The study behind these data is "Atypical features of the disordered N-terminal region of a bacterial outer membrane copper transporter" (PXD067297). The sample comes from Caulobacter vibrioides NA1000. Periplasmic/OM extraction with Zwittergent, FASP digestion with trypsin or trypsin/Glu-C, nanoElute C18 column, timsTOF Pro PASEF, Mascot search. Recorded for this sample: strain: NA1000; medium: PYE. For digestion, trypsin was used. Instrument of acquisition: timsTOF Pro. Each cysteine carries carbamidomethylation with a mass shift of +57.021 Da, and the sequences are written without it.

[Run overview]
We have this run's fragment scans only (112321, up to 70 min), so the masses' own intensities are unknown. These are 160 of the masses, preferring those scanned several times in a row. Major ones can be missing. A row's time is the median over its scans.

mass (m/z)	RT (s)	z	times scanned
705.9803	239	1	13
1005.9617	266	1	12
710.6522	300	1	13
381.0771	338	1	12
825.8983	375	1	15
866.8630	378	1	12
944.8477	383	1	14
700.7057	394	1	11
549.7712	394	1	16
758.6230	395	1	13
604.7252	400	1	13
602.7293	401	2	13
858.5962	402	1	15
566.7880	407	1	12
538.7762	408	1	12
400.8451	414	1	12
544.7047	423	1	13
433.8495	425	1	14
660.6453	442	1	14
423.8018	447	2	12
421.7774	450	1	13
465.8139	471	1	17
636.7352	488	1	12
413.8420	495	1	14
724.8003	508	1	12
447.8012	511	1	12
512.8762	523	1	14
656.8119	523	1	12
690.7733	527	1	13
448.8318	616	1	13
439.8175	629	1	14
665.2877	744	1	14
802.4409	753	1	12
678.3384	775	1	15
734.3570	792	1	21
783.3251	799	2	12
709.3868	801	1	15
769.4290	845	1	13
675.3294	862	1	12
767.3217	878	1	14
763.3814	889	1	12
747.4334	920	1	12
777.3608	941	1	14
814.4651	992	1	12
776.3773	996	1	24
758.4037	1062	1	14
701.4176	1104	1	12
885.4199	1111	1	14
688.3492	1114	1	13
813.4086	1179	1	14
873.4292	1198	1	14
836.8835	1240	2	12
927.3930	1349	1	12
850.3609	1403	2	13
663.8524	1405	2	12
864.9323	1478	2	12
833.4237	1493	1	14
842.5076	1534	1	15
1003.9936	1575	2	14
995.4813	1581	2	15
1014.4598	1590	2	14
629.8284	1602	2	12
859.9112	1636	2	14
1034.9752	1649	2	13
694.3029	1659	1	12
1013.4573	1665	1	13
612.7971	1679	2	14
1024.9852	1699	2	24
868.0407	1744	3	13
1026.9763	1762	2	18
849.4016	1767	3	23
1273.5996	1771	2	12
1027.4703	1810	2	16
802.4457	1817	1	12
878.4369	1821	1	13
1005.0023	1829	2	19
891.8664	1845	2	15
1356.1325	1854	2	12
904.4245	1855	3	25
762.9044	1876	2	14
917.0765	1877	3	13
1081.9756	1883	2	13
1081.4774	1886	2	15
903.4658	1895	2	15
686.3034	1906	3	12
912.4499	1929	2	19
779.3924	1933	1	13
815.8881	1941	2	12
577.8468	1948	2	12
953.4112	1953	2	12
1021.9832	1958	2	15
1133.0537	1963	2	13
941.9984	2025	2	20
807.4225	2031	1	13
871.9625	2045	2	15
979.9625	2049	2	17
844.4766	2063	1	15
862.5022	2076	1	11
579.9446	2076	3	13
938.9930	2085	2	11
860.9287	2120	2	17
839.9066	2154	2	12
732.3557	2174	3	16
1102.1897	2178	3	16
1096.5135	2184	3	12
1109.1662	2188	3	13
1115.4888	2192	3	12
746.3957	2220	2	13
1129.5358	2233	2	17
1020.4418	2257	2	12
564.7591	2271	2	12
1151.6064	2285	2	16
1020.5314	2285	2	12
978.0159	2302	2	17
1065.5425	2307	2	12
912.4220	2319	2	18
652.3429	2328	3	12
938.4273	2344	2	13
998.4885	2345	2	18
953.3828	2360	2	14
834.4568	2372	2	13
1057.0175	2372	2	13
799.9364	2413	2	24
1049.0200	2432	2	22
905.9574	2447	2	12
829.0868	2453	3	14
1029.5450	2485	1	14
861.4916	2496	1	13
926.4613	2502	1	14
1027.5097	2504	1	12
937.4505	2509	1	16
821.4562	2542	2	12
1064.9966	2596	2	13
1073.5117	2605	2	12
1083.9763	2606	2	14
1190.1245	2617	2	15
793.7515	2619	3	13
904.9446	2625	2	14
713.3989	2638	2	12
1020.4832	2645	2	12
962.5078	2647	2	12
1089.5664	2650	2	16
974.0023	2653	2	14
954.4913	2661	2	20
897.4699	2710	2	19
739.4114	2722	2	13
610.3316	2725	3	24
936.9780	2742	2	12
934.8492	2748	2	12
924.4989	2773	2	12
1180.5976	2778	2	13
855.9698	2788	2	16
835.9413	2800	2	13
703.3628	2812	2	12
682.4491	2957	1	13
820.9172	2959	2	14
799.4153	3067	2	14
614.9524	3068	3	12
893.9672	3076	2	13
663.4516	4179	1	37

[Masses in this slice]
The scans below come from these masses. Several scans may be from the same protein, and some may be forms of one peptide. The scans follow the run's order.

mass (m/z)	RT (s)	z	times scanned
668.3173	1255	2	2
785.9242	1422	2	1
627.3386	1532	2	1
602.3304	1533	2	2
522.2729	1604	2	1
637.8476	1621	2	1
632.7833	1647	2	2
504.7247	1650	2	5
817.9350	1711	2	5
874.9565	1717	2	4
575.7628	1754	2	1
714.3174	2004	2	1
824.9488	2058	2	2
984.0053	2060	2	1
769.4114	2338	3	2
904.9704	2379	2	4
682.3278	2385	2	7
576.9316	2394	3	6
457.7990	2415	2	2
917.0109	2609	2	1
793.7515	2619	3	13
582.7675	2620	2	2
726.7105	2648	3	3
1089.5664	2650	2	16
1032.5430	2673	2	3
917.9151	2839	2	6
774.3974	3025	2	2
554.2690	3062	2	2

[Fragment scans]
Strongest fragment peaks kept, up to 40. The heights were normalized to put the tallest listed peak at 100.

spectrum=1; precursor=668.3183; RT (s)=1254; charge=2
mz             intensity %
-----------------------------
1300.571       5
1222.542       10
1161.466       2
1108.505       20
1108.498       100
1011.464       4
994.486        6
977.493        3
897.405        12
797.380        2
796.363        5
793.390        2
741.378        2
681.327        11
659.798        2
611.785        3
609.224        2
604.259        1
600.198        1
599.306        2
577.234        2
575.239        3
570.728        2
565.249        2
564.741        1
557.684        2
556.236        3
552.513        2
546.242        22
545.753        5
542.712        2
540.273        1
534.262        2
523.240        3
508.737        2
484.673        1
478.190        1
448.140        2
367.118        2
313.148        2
Annotation: y5 = 534.262; y6 = 681.327; y7 = 796.363; y8 = 897.405; y9 = 1011.464; y10 = 1108.505; y11 = 1222.542; y11(2+) = 611.785; b5 = 540.273; y10-H2O(2+) = 545.753; y10-NH3(2+) = 546.242; p-NH3(2+) = 659.798; int(PNT) = 313.148; int(NTDF) = 478.190
Best match: LNPNTDFSQGSR 0.99
Source protein: TonB-dependent outer membrane receptor ChvT (chvT, A0A0H3CCA6)

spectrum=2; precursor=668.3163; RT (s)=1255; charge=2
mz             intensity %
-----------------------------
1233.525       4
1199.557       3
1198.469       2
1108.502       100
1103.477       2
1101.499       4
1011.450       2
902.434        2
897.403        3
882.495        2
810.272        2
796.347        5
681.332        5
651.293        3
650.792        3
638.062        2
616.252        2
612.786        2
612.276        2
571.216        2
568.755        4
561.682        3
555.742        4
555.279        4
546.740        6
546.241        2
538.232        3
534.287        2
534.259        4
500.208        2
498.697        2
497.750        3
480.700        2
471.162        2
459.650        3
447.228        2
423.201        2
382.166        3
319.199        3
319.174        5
Same precursor as scan 1 and at about the same time. Shared peaks include scan 1's y5, y6, y7, y8, y9 and y10.
Annotation: y3 = 319.174; y4 = 447.228; y5 = 534.259; y6 = 681.332; y7 = 796.347; y8 = 897.403; y9 = 1011.450; y10 = 1108.502; y10-NH3(2+) = 546.241
Best match: LNPNTDFSQGSR 0.99
Source protein: TonB-dependent outer membrane receptor ChvT (chvT, A0A0H3CCA6)

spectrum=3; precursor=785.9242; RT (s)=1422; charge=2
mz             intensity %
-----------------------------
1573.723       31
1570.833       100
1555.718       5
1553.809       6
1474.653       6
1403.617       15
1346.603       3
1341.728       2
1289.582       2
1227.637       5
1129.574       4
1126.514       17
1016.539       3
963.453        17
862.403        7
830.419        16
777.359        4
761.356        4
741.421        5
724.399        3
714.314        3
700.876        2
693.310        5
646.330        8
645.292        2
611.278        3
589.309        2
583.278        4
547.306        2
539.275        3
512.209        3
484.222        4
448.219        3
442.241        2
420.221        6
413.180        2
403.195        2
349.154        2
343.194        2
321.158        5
Annotation: y4 = 547.306; y7 = 830.419; y10 = 1129.574; y12 = 1341.728; b4 = 343.194; b8 = 741.421; b6-NH3 = 539.275; b8-NH3 = 724.399; p = 1570.833
Best match: TAGIVNGKPGEIVCR 0.75
Source protein: TonB-dependent outer membrane receptor ChvT (chvT, A0A0H3CCA6), if the peptide is right

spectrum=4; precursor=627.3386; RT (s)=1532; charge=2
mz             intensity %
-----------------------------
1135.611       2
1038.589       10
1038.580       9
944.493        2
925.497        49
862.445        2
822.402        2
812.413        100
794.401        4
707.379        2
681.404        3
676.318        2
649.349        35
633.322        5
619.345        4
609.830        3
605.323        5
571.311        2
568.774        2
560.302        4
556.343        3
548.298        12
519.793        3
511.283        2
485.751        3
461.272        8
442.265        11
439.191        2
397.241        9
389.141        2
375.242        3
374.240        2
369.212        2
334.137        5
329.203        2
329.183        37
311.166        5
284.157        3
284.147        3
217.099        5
Annotation: y4 = 374.240; y5 = 461.272; y6 = 548.298; y7 = 649.349; y8 = 812.413; y9 = 925.497; y10 = 1038.580; y10(2+) = 519.793; b3 = 329.183; b4 = 442.265; b5 = 605.323; y8-H2O = 794.401; y10-NH3(2+) = 511.283; b3-H2O = 311.166
Best match: TNIIYTSSVAGK 0.99
Source protein: TonB-dependent outer membrane receptor ChvT (chvT, A0A0H3CCA6)

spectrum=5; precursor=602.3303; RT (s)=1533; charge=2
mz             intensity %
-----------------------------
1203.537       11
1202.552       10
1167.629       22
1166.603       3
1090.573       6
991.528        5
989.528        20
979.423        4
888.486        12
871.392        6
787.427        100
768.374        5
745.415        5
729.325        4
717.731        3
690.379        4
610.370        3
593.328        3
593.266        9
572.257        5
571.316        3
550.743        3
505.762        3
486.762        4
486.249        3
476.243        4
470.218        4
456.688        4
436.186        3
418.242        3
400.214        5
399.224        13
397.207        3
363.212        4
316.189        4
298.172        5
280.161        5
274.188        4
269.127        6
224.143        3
Annotation: y2 = 274.188; y4 = 476.243; y6 = 690.379; y7 = 787.427; y8 = 888.486; y9 = 989.528; y10 = 1090.573; b3 = 316.189; y5-H2O = 571.316; y9-NH3(2+) = 486.762; b3-H2O = 298.172; b4-H2O = 399.224; p-H2O(2+) = 593.328
Best match: ITTTPTISDVR 0.99
Source protein: TonB-dependent outer membrane receptor ChvT (chvT, A0A0H3CCA6)

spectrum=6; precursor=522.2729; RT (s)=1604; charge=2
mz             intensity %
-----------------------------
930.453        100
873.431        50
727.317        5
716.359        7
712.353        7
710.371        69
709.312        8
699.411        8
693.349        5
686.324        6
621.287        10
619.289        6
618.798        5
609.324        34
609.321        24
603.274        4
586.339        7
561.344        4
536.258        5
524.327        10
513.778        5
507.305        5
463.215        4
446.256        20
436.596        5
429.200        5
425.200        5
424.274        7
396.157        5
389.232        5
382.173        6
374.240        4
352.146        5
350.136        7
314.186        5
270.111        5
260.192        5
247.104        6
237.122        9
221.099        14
Annotation: y2 = 260.192; y3 = 389.232; y4 = 446.256; y5 = 609.324; y6 = 710.371; y7 = 873.431; y8 = 930.453; y6-NH3 = 693.349; int(YGEL) = 463.215
Best match: LGYTYGELK 0.99
Source protein: TonB-dependent outer membrane receptor ChvT (chvT, A0A0H3CCA6)

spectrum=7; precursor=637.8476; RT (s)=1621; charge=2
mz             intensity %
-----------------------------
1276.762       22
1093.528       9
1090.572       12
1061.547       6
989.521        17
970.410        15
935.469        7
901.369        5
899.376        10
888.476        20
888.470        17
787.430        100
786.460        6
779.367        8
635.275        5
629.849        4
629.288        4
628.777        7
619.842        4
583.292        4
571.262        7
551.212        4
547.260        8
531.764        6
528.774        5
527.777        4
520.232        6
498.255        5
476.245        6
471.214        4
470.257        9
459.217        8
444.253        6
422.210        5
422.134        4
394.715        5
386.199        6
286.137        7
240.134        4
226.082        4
Against scan 5, this peptide measures about 71.03 Da heavier. Recurring here: that scan's y4, y7, y8, y9 and y10.
Annotation: y4 = 476.245; y7 = 787.430; y8 = 888.476; y9 = 989.521; y10 = 1090.572; y4-NH3 = 459.217; b5-H2O = 470.257
Best match: AITTTPTISDVR 0.90
Source protein: TonB-dependent outer membrane receptor ChvT (chvT, A0A0H3CCA6)

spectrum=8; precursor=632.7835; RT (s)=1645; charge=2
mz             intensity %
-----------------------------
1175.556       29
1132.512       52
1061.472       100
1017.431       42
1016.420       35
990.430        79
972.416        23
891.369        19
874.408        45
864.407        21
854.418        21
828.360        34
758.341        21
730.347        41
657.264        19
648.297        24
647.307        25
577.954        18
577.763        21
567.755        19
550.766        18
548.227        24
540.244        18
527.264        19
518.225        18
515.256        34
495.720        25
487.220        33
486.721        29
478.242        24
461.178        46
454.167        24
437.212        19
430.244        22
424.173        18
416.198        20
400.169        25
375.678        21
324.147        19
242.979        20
Annotation: y5 = 518.225; b6 = 515.256; b10 = 990.430; b11 = 1061.472; b12 = 1132.512; b10-H2O = 972.416
Best match: VFGPGGMTQDAAN 0.80
Source protein: TonB-dependent outer membrane receptor ChvT (chvT, A0A0H3CCA6), if the peptide is right

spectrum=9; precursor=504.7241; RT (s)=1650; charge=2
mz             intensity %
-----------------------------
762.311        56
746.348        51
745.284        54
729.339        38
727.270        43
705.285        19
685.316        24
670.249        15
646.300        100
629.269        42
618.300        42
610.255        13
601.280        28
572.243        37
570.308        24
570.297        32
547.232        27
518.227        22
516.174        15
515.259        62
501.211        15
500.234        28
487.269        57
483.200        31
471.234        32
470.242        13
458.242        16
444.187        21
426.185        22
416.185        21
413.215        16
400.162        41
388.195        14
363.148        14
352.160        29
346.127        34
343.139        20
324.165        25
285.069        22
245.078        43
Annotation: y3 = 363.148; y7 = 705.285; y8 = 762.311; b5 = 458.242; b6 = 515.259; b7 = 646.300; y2-NH3 = 245.078; y3-NH3 = 346.127; y8-NH3 = 745.284; b8-H2O = 729.339; int(PGGMT) = 444.187
Best match: VFGPGGMTQD 0.99
Source protein: TonB-dependent outer membrane receptor ChvT (chvT, A0A0H3CCA6)

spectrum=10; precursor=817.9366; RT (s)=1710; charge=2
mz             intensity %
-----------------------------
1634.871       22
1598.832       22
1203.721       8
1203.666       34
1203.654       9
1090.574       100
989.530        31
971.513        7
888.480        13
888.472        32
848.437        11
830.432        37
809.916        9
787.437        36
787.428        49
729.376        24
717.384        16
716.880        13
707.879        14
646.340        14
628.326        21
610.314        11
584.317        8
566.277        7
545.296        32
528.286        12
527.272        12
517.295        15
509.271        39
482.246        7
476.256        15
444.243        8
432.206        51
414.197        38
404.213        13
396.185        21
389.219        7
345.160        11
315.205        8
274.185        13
Relative to scan 7, the neutral mass is about 360.18 Da heavier. Recurring here: scan 7's y7, y8, y9 and y10.
Annotation: y2 = 274.185; y3 = 389.219; y7 = 787.428; y8 = 888.480; y9 = 989.530; y10 = 1090.574; y11 = 1203.654; y14(2+) = 716.880; b5 = 432.206; b6 = 545.296; b7 = 646.340; b9 = 848.437; y9-H2O = 971.513; y14-H2O(2+) = 707.879; b5-H2O = 414.197; b7-H2O = 628.326; b8-H2O = 729.376; b9-H2O = 830.432; a5 = 404.213; a6 = 517.295; y14(2+) M+1 = 717.384
Best match: TTTGAITTTPTISDVR 0.99
Source protein: TonB-dependent outer membrane receptor ChvT (chvT, A0A0H3CCA6)

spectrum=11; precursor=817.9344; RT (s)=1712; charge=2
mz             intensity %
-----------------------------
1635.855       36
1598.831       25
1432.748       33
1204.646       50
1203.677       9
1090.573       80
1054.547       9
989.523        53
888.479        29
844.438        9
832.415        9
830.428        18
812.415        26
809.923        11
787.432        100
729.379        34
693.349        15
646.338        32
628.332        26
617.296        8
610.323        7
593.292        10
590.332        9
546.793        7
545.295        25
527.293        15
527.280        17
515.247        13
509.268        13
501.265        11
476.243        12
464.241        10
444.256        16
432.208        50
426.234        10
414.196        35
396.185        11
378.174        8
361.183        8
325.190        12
The same precursor as scan 10 and at about the same time. Recurring here: scan 10's b5, b6, b7, y7, y8, y9, y10 and y11.
Annotation: y4 = 476.243; y7 = 787.432; y8 = 888.479; y9 = 989.523; y10 = 1090.573; y11 = 1203.677; y14 = 1432.748; b5 = 432.208; b6 = 545.295; b7 = 646.338; b5-H2O = 414.196; b6-H2O = 527.280; b7-H2O = 628.332; b8-H2O = 729.379; b9-H2O = 830.428
Best match: TTTGAITTTPTISDVR 0.90
Source protein: TonB-dependent outer membrane receptor ChvT (chvT, A0A0H3CCA6)

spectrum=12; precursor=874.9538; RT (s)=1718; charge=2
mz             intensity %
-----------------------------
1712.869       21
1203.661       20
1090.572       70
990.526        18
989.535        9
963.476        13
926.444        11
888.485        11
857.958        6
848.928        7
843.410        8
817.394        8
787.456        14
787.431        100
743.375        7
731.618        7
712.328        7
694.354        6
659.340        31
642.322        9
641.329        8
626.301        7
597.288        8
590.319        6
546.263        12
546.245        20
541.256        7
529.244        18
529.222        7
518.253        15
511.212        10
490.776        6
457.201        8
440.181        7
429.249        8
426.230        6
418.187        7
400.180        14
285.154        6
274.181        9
Compared with scan 10, this peptide measures about 114.03 Da heavier. Shared peaks include scan 10's y7, y8, y9, y10 and y11. Shifted by that mass: scan 10's b5 to 546.245 (b6 here), b6 to 659.340 (b7 here).
Annotation: y7 = 787.431; y8 = 888.485; y9 = 989.535; y10 = 1090.572; y11 = 1203.661; b4 = 418.187; b6 = 546.245; b7 = 659.340; b4-H2O = 400.180; b5-H2O = 457.201; b6-NH3 = 529.222; b7-H2O = 641.329; b9-H2O = 843.410
Best match: NTTTGAITTTPTISDVR 0.90
Source protein: TonB-dependent outer membrane receptor ChvT (chvT, A0A0H3CCA6)

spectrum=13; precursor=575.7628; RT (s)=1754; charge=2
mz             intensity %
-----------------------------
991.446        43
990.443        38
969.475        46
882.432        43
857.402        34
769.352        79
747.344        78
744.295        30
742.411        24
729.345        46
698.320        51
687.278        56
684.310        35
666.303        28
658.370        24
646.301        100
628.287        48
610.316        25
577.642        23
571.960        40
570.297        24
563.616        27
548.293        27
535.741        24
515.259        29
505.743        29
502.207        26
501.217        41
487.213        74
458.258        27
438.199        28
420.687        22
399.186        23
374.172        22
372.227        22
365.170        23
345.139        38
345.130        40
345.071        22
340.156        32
Annotation: b6 = 515.259; b7 = 646.301; b8 = 747.344; b10 = 990.443; y5-H2O = 487.213; b7-H2O = 628.287; b8-H2O = 729.345; b9-H2O = 857.402; int(TQD) = 345.139; b10 M+1 = 991.446
Best match: VFGPGGMTQDAA 0.70
Source protein: TonB-dependent outer membrane receptor ChvT (chvT, A0A0H3CCA6), if the peptide is right

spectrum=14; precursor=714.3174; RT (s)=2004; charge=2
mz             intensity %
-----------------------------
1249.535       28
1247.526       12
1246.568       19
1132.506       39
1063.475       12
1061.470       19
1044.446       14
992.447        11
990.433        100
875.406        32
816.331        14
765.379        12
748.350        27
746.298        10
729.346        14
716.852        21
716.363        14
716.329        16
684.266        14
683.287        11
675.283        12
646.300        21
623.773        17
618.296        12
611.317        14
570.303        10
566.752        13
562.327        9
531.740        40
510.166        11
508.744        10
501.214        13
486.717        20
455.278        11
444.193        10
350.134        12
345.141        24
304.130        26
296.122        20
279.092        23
Annotation: y2 = 296.122; b7 = 646.300; b9 = 875.406; b10 = 990.433; b11 = 1061.470; b12 = 1132.506; y3-NH3 = 350.134; b11-NH3 = 1044.446; int(TQD) = 345.141; int(PGGMT) = 444.193
Best match: VFGPGGMTQDAANY 0.90
Source protein: TonB-dependent outer membrane receptor ChvT (chvT, A0A0H3CCA6)

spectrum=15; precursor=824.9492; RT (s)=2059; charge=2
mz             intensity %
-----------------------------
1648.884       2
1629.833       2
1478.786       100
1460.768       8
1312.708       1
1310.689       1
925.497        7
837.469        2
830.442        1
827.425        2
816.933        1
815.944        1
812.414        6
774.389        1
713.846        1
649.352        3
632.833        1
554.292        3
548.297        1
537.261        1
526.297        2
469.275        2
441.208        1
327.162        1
Against scan 4, this peptide measures about 395.22 Da heavier. The peaks in common include scan 4's y6, y7, y8 and y9.
Annotation: y6 = 548.297; y7 = 649.352; y8 = 812.414; y9 = 925.497; y13 = 1310.689; y15 = 1478.786; y15-H2O = 1460.768; p-H2O(2+) = 815.944; p = 1648.884; int(PAGTN) = 441.208; int(PAGTNI) = 554.292
Best match: GIPAGTNIIYTSSVAGK 0.90
Source protein: TonB-dependent outer membrane receptor ChvT (chvT, A0A0H3CCA6)

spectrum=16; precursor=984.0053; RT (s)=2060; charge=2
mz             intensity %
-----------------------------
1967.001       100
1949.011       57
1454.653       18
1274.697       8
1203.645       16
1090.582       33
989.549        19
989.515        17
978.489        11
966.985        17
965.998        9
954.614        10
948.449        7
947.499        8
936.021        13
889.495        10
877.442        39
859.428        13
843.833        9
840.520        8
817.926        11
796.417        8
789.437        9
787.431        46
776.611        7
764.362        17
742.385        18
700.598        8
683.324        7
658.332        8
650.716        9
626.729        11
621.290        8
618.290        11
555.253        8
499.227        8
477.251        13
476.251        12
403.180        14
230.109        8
Relative to scan 12, the neutral mass is about 218.10 Da heavier. The peaks in common include scan 12's y7, y9, y10 and y11. Shifted by that mass: scan 12's b6 to 764.362 (b8 here), b7 to 877.442 (b9 here).
Annotation: y4 = 476.251; y7 = 787.431; y9 = 989.515; y10 = 1090.582; y11 = 1203.645; y12 = 1274.697; y16(2+) = 817.926; b8 = 764.362; b9 = 877.442; b10 = 978.489; b6-H2O = 618.290; b9-H2O = 859.428; p = 1967.001
Best match: AFNTTTGAITTTPTISDVR 0.90
Source protein: TonB-dependent outer membrane receptor ChvT (chvT, A0A0H3CCA6)

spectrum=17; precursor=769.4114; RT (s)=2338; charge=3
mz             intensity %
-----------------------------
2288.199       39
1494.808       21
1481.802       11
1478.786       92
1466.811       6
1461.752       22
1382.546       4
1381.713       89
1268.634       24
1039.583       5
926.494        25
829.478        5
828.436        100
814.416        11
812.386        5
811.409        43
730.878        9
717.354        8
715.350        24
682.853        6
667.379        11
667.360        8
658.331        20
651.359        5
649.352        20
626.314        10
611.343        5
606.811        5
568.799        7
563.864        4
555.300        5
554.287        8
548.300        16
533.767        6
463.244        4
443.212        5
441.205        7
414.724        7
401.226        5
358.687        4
Against scan 15, this peptide measures about 657.33 Da heavier. Recurring here: that scan's y6, y7 and y15.
Annotation: y6 = 548.300; y7 = 649.352; y15 = 1478.786; b6 = 658.331; b7 = 715.350; b8 = 828.436; b8(2+) = 414.724; b9(2+) = 463.244; b13 = 1268.634; b14 = 1381.713; b15 = 1494.808; y15-NH3 = 1461.752; y15-H2O(2+) = 730.878; b8-NH3 = 811.409; b12-H2O(2+) = 568.799; b13-NH3(2+) = 626.314; b14-NH3(2+) = 682.853; a15 = 1466.811; int(PAGTN) = 441.205
Best match: KNCAALGIPAGTNIIYTSSVAGK 0.90
Source protein: TonB-dependent outer membrane receptor ChvT (chvT, A0A0H3CCA6)

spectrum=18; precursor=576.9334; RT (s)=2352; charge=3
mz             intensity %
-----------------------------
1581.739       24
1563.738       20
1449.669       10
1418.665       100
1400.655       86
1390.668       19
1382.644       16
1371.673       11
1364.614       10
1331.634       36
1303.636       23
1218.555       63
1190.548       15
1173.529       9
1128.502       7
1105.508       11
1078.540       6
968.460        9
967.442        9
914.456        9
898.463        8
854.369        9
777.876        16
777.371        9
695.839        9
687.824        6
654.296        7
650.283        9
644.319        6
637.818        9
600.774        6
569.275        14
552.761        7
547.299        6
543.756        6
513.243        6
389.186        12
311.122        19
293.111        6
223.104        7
Annotation: y2 = 311.122; b6 = 650.283; b8 = 854.369; b9 = 967.442; b10(2+) = 552.761; b11 = 1218.555; b12 = 1331.634; b13 = 1418.665; b14 = 1581.739; y2-H2O = 293.111; b10-H2O(2+) = 543.756; b11-H2O(2+) = 600.774; b13-H2O = 1400.655; b14-H2O = 1563.738; a13 = 1390.668
Best match: GSKDDFGFIHNLSYE 0.99
Source protein: TonB-dependent outer membrane receptor ChvT (chvT, A0A0H3CCA6)

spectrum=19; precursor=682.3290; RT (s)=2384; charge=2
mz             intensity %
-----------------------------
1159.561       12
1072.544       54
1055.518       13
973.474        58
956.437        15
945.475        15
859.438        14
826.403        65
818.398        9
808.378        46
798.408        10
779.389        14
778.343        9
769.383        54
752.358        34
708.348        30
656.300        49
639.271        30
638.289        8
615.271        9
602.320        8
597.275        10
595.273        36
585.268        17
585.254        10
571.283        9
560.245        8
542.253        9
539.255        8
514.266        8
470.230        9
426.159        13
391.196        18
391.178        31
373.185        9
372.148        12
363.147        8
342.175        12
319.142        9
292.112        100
Annotation: y3 = 292.112; y4 = 391.178; y6 = 595.273; y7 = 708.348; y8 = 779.389; b3 = 342.175; b4 = 470.230; b5 = 585.268; b6 = 656.300; b7 = 769.383; b8 = 826.403; b9 = 973.474; b10 = 1072.544; b11 = 1159.561; b6-H2O = 638.289; b6-NH3 = 639.271; b7-NH3 = 752.358; b9-NH3 = 956.437; b10-NH3 = 1055.518; a8 = 798.408; a9 = 945.475; int(QQD) = 372.148; int(GFVS) = 391.196
Best match: NVQQDALGFVSGE 0.99
Source protein: TonB-dependent outer membrane receptor ChvT (chvT, A0A0H3CCA6)

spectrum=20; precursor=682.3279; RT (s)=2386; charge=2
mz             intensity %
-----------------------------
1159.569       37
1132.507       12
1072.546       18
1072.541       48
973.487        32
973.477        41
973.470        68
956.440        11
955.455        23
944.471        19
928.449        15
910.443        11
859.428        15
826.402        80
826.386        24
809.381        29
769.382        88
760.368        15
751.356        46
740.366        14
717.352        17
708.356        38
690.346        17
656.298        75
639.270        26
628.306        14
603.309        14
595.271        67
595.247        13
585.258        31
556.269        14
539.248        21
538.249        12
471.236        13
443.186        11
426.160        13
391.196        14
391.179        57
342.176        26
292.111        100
Same precursor as scan 19 and at about the same time. Shared peaks include scan 19's b8, b9, b10, b11, y3, y4, y6 and y7.
Annotation: y3 = 292.111; y4 = 391.179; y5 = 538.249; y6 = 595.271; y7 = 708.356; b3 = 342.176; b5 = 585.258; b6 = 656.298; b7 = 769.382; b8 = 826.402; b9 = 973.477; b10 = 1072.541; b11 = 1159.569; y7-H2O = 690.346; b6-NH3 = 639.270; b8-NH3 = 809.381; b9-H2O = 955.455; b9-NH3 = 956.440; a6 = 628.306; int(GFVS) = 391.196; int(QQDA) = 443.186
Best match: NVQQDALGFVSGE 0.99
Source protein: TonB-dependent outer membrane receptor ChvT (chvT, A0A0H3CCA6)

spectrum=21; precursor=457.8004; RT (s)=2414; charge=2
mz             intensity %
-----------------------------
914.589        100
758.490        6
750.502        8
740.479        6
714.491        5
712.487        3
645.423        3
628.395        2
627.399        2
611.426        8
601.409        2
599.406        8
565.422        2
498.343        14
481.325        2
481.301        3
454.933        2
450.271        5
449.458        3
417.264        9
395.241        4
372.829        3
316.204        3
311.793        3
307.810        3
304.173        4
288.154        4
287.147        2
Annotation: y4 = 498.343; y5 = 611.426; b2 = 304.173; b3 = 417.264; b5 = 627.399; b6 = 740.479; y6-NH3 = 750.502; b2-NH3 = 287.147; a5 = 599.406; a6 = 712.487
Best match: FRLPLLR 0.98
Source protein: TonB-dependent outer membrane receptor ChvT (chvT, A0A0H3CCA6)

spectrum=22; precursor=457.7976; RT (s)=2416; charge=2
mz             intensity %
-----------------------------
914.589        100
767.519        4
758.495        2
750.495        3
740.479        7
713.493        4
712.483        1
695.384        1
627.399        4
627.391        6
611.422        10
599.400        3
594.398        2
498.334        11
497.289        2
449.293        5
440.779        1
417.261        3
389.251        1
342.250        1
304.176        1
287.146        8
Same precursor as scan 21 and at about the same time. Shared peaks include scan 21's b2, b3, b5, b6, y4 and y5.
Annotation: y4 = 498.334; y5 = 611.422; y6 = 767.519; b2 = 304.176; b3 = 417.261; b5 = 627.399; b6 = 740.479; y5-NH3 = 594.398; y6-NH3 = 750.495; b2-NH3 = 287.146; b4-NH3 = 497.289; a5 = 599.400; a6 = 712.483; p-NH3(2+) = 449.293; p = 914.589
Best match: FRLPLLR 0.99
Source protein: TonB-dependent outer membrane receptor ChvT (chvT, A0A0H3CCA6)

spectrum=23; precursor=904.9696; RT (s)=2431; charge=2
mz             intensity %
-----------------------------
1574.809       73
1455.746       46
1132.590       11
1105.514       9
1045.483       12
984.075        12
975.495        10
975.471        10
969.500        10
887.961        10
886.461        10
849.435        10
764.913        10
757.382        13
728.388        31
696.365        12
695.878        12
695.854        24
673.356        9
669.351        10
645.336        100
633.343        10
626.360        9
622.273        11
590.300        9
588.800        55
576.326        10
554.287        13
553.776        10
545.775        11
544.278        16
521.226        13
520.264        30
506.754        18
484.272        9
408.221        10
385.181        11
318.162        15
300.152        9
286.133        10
Annotation: y3 = 318.162; y5 = 520.264; y6 = 633.343; b5 = 484.272; y3-H2O = 300.152; b16-H2O = 1574.809
Best match: TPITAFNTTTGAITTTPT 0.60
Source protein: TonB-dependent outer membrane receptor ChvT (chvT, A0A0H3CCA6), if the peptide is right

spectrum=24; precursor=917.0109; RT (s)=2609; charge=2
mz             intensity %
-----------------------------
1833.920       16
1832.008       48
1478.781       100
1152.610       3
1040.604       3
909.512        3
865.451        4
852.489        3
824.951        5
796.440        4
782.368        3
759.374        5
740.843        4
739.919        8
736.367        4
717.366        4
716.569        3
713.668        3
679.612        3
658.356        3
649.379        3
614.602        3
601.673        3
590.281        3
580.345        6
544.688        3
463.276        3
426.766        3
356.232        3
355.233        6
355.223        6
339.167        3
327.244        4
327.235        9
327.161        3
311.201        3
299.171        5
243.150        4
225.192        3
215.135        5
Annotation: y11 = 1152.610; y15 = 1478.781; y16(2+) = 796.440; y17(2+) = 824.951; b4 = 355.233; b7 = 580.345
Best match: ALGIPAGTNIIYTSSVAGK 0.40
Source protein: TonB-dependent outer membrane receptor ChvT (chvT, A0A0H3CCA6), if the peptide is right

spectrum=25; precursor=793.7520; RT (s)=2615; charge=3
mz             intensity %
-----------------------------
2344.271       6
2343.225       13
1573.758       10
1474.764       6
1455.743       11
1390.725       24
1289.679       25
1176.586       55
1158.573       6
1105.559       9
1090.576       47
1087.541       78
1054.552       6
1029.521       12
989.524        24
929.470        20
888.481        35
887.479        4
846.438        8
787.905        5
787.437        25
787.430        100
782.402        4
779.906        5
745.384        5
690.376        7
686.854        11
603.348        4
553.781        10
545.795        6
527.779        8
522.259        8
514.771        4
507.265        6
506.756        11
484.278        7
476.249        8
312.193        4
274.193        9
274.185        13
Against scan 16, the neutral mass is about 412.24 Da heavier. The peaks in common include that scan's y4, y7, y9 and y10. Moved by the same mass: scan 16's b8 to 1176.586 (b12 here), b9 to 1289.679 (b13 here), b10 to 1390.725 (b14 here).
Annotation: y2 = 274.185; y4 = 476.249; y6 = 690.376; y7 = 787.430; y8 = 888.481; y9 = 989.524; y10 = 1090.576; y10(2+) = 545.795; b3 = 312.193; b5 = 484.278; b7 = 745.384; b8 = 846.438; b11 = 1105.559; b12 = 1176.586; b13 = 1289.679; b14 = 1390.725; b9-H2O = 929.470; b11-H2O = 1087.541; b12-H2O = 1158.573; b15-NH3 = 1474.764
Best match: TPITAFNTTTGAITTTPTISDVR 0.99
Source protein: TonB-dependent outer membrane receptor ChvT (chvT, A0A0H3CCA6)

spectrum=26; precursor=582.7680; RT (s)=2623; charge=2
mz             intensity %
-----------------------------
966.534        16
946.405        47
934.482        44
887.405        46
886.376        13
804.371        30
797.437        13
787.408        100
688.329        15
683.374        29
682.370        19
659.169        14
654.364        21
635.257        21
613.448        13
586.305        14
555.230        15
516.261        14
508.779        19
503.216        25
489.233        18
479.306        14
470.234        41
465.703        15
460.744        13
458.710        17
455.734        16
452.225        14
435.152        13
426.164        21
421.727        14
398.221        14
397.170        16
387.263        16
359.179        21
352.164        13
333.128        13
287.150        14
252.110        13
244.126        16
Annotation: y4 = 470.234; y7 = 787.408; y8 = 934.482; b4 = 435.152; b8 = 946.405; y4-H2O = 452.225; int(FGF) = 352.164; int(FIH) = 398.221
Best match: DDFGFIHNLS 0.99
Source protein: TonB-dependent outer membrane receptor ChvT (chvT, A0A0H3CCA6)

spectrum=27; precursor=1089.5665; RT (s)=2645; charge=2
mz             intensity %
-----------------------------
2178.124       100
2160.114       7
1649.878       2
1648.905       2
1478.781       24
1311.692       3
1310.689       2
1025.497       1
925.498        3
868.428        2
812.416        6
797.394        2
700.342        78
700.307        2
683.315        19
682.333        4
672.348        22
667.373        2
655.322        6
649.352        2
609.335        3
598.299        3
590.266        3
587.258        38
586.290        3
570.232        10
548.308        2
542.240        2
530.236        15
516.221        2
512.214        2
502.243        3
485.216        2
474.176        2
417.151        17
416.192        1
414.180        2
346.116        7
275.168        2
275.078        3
Against scan 17, the neutral mass is about 128.09 Da lighter. Shared peaks include that scan's y6, y7 and y15. Moved by the same mass: scan 17's b6 to 530.236 (b5 here), b7 to 587.258 (b6 here), b8 to 700.342 (b7 here).
Annotation: y3 = 275.168; y6 = 548.308; y7 = 649.352; y8 = 812.416; y9 = 925.498; y13 = 1310.689; y15 = 1478.781; y17 = 1648.905; b2 = 275.078; b3 = 346.116; b4 = 417.151; b5 = 530.236; b6 = 587.258; b7 = 700.342; b8 = 797.394; b9 = 868.428; b6-NH3 = 570.232; b7-H2O = 682.333; b7-NH3 = 683.315; a5 = 502.243; a7 = 672.348; p = 2178.124; int(CAAL) = 416.192; y13 M+1 = 1311.692
Best match: NCAALGIPAGTNIIYTSSVAGK 0.99
Source protein: TonB-dependent outer membrane receptor ChvT (chvT, A0A0H3CCA6)

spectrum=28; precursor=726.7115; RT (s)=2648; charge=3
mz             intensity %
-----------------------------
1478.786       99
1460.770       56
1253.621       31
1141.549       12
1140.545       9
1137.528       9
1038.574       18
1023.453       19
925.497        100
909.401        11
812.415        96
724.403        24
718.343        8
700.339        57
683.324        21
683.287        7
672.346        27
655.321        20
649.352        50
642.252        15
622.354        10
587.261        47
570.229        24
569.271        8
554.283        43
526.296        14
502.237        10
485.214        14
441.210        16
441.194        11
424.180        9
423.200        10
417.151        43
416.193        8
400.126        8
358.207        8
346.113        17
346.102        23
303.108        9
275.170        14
The same neutral mass as scan 27, in a different charge state and at about the same time. The peaks in common include that scan's b4, b6, b7, y3, y7, y8, y9 and y15.
Annotation: y3 = 275.170; y7 = 649.352; y8 = 812.415; y9 = 925.497; y10 = 1038.574; y15 = 1478.786; b3 = 346.113; b4 = 417.151; b6 = 587.261; b7 = 700.339; b12 = 1140.545; b13 = 1253.621; y15-H2O = 1460.770; b4-NH3 = 400.126; b6-NH3 = 570.229; b7-NH3 = 683.324; a7 = 672.346; int(CAAL) = 416.193; int(PAGTN) = 441.210
Best match: NCAALGIPAGTNIIYTSSVAGK 0.90
Source protein: TonB-dependent outer membrane receptor ChvT (chvT, A0A0H3CCA6)

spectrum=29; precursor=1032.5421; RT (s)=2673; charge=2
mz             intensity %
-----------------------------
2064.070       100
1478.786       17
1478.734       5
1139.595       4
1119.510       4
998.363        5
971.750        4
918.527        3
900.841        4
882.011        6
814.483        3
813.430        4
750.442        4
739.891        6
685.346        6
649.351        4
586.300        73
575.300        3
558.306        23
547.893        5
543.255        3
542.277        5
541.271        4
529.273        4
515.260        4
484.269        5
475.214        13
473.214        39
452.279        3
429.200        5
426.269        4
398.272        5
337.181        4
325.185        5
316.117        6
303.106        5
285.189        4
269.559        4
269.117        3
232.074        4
Against scan 28, the neutral mass is about 114.04 Da lighter. The peaks in common include that scan's y7 and y15. Shifted by that mass: that scan's b3 to 232.074 (b2 here), b6 to 473.214 (b5 here), b7 to 586.300 (b6 here), b13 to 1139.595 (b12 here).
Annotation: y7 = 649.351; y15 = 1478.786; y15(2+) = 739.891; b2 = 232.074; b5 = 473.214; b6 = 586.300; b12 = 1139.595; a6 = 558.306; p = 2064.070
Best match: CAALGIPAGTNIIYTSSVAGK 0.70
Source protein: TonB-dependent outer membrane receptor ChvT (chvT, A0A0H3CCA6), if the peptide is right

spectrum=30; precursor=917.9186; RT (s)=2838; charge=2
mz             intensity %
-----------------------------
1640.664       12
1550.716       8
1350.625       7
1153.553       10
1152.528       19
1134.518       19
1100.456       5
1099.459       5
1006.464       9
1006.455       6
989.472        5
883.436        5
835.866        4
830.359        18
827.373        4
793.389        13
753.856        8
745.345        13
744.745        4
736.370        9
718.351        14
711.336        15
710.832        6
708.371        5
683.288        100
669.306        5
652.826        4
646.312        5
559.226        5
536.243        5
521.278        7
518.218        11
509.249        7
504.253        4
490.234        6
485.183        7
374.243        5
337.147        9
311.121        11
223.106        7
Annotation: y2 = 311.121; y4 = 485.183; y6 = 683.288; y7 = 830.359; y10 = 1099.459; b3 = 374.243; b4 = 521.278; b6 = 736.370; b7 = 793.389; b10 = 1152.528; b12 = 1350.625; b6-H2O = 718.351; b10-H2O = 1134.518; a6 = 708.371; y10 M+1 = 1100.456
Best match: ILFM(ox)NTGPDFPTSSYE 0.99
Source protein: TonB-dependent outer membrane receptor ChvT (chvT, A0A0H3CCA6)

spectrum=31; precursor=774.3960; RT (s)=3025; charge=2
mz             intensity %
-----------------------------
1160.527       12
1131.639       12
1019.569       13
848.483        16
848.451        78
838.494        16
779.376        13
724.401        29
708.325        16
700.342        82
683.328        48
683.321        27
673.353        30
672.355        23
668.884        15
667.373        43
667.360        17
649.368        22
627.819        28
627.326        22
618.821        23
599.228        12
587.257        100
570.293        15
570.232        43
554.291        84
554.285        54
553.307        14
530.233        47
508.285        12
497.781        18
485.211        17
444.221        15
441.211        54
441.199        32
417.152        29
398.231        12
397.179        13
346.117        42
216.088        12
Relative to scan 28, this peptide measures about 630.34 Da lighter. Recurring here: that scan's b3, b4, b6 and b7. Moved by the same mass: that scan's y15 to 848.451 (y8 here).
Annotation: y8 = 848.451; y11 = 1131.639; b3 = 346.117; b4 = 417.152; b5 = 530.233; b6 = 587.257; b7 = 700.342; b6-NH3 = 570.232; b7-NH3 = 683.321; b8-H2O = 779.376; int(PAGTN) = 441.211; int(PAGTNI) = 554.291
Best match: NCAALGIPAGTNIIY 0.90
Source protein: TonB-dependent outer membrane receptor ChvT (chvT, A0A0H3CCA6)

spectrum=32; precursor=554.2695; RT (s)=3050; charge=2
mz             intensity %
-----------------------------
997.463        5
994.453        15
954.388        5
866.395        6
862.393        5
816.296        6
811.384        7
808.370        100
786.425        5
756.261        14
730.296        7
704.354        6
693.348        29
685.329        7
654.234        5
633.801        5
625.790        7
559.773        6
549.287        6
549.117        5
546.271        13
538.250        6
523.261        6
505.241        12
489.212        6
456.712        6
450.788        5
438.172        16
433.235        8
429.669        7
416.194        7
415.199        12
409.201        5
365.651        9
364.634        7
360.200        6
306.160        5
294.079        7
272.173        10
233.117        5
Annotation: y4 = 360.200; y5 = 546.271; y6 = 693.348; y7 = 808.370; y8 = 994.453; b3 = 415.199; y8-NH3(2+) = 489.212; a2 = 272.173
Best match: LWDFWGAGR 0.99
Source protein: TonB-dependent outer membrane receptor ChvT (chvT, A0A0H3CCA6)

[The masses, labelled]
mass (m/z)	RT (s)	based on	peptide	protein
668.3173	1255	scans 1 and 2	LNPNTDFSQGSR	chvT
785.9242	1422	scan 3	TAGIVNGKPGEIVCR (uncertain)	chvT, if the peptide is right
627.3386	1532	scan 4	TNIIYTSSVAGK	chvT
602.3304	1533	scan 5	ITTTPTISDVR	chvT
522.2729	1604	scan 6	LGYTYGELK	chvT
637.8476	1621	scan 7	AITTTPTISDVR	chvT
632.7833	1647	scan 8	VFGPGGMTQDAAN (uncertain)	chvT, if the peptide is right
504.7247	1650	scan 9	VFGPGGMTQD	chvT
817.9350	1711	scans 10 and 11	TTTGAITTTPTISDVR	chvT
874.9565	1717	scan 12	NTTTGAITTTPTISDVR	chvT
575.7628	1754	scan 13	VFGPGGMTQDAA (uncertain)	chvT, if the peptide is right
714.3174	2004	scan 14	VFGPGGMTQDAANY	chvT
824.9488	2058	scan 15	GIPAGTNIIYTSSVAGK	chvT
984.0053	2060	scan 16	AFNTTTGAITTTPTISDVR	chvT
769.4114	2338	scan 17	KNCAALGIPAGTNIIYTSSVAGK	chvT
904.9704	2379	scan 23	TPITAFNTTTGAITTTPT (uncertain)	chvT, if the peptide is right
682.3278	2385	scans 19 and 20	NVQQDALGFVSGE	chvT
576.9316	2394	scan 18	GSKDDFGFIHNLSYE	chvT
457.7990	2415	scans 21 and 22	FRLPLLR	chvT
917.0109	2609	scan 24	ALGIPAGTNIIYTSSVAGK (only a guess)	chvT, if the peptide is right
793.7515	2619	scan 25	TPITAFNTTTGAITTTPTISDVR	chvT
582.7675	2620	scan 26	DDFGFIHNLS	chvT
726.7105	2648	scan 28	NCAALGIPAGTNIIYTSSVAGK	chvT
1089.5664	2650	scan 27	NCAALGIPAGTNIIYTSSVAGK	chvT
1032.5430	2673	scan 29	CAALGIPAGTNIIYTSSVAGK (uncertain)	chvT, if the peptide is right
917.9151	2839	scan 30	ILFM(ox)NTGPDFPTSSYE	chvT
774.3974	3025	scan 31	NCAALGIPAGTNIIY	chvT
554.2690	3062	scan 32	LWDFWGAGR	chvT

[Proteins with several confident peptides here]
- Scans 1, 2, 4, 5, 6, 7, 9, 10, 11, 12, 14, 15, 16, 17, 18, 19, 20, 21, 22, 25, 26, 27, 28, 30, 31 and 32: 21 peptides of TonB-dependent outer membrane receptor ChvT (chvT, A0A0H3CCA6). These scans cover residues 353-364, 451-473, 500-523, 604-617, 628-649, 676-691, 699-705 and 797-819 of its 1093 residues. Scans 3, 8, 13, 23, 24 and 29 may belong here too.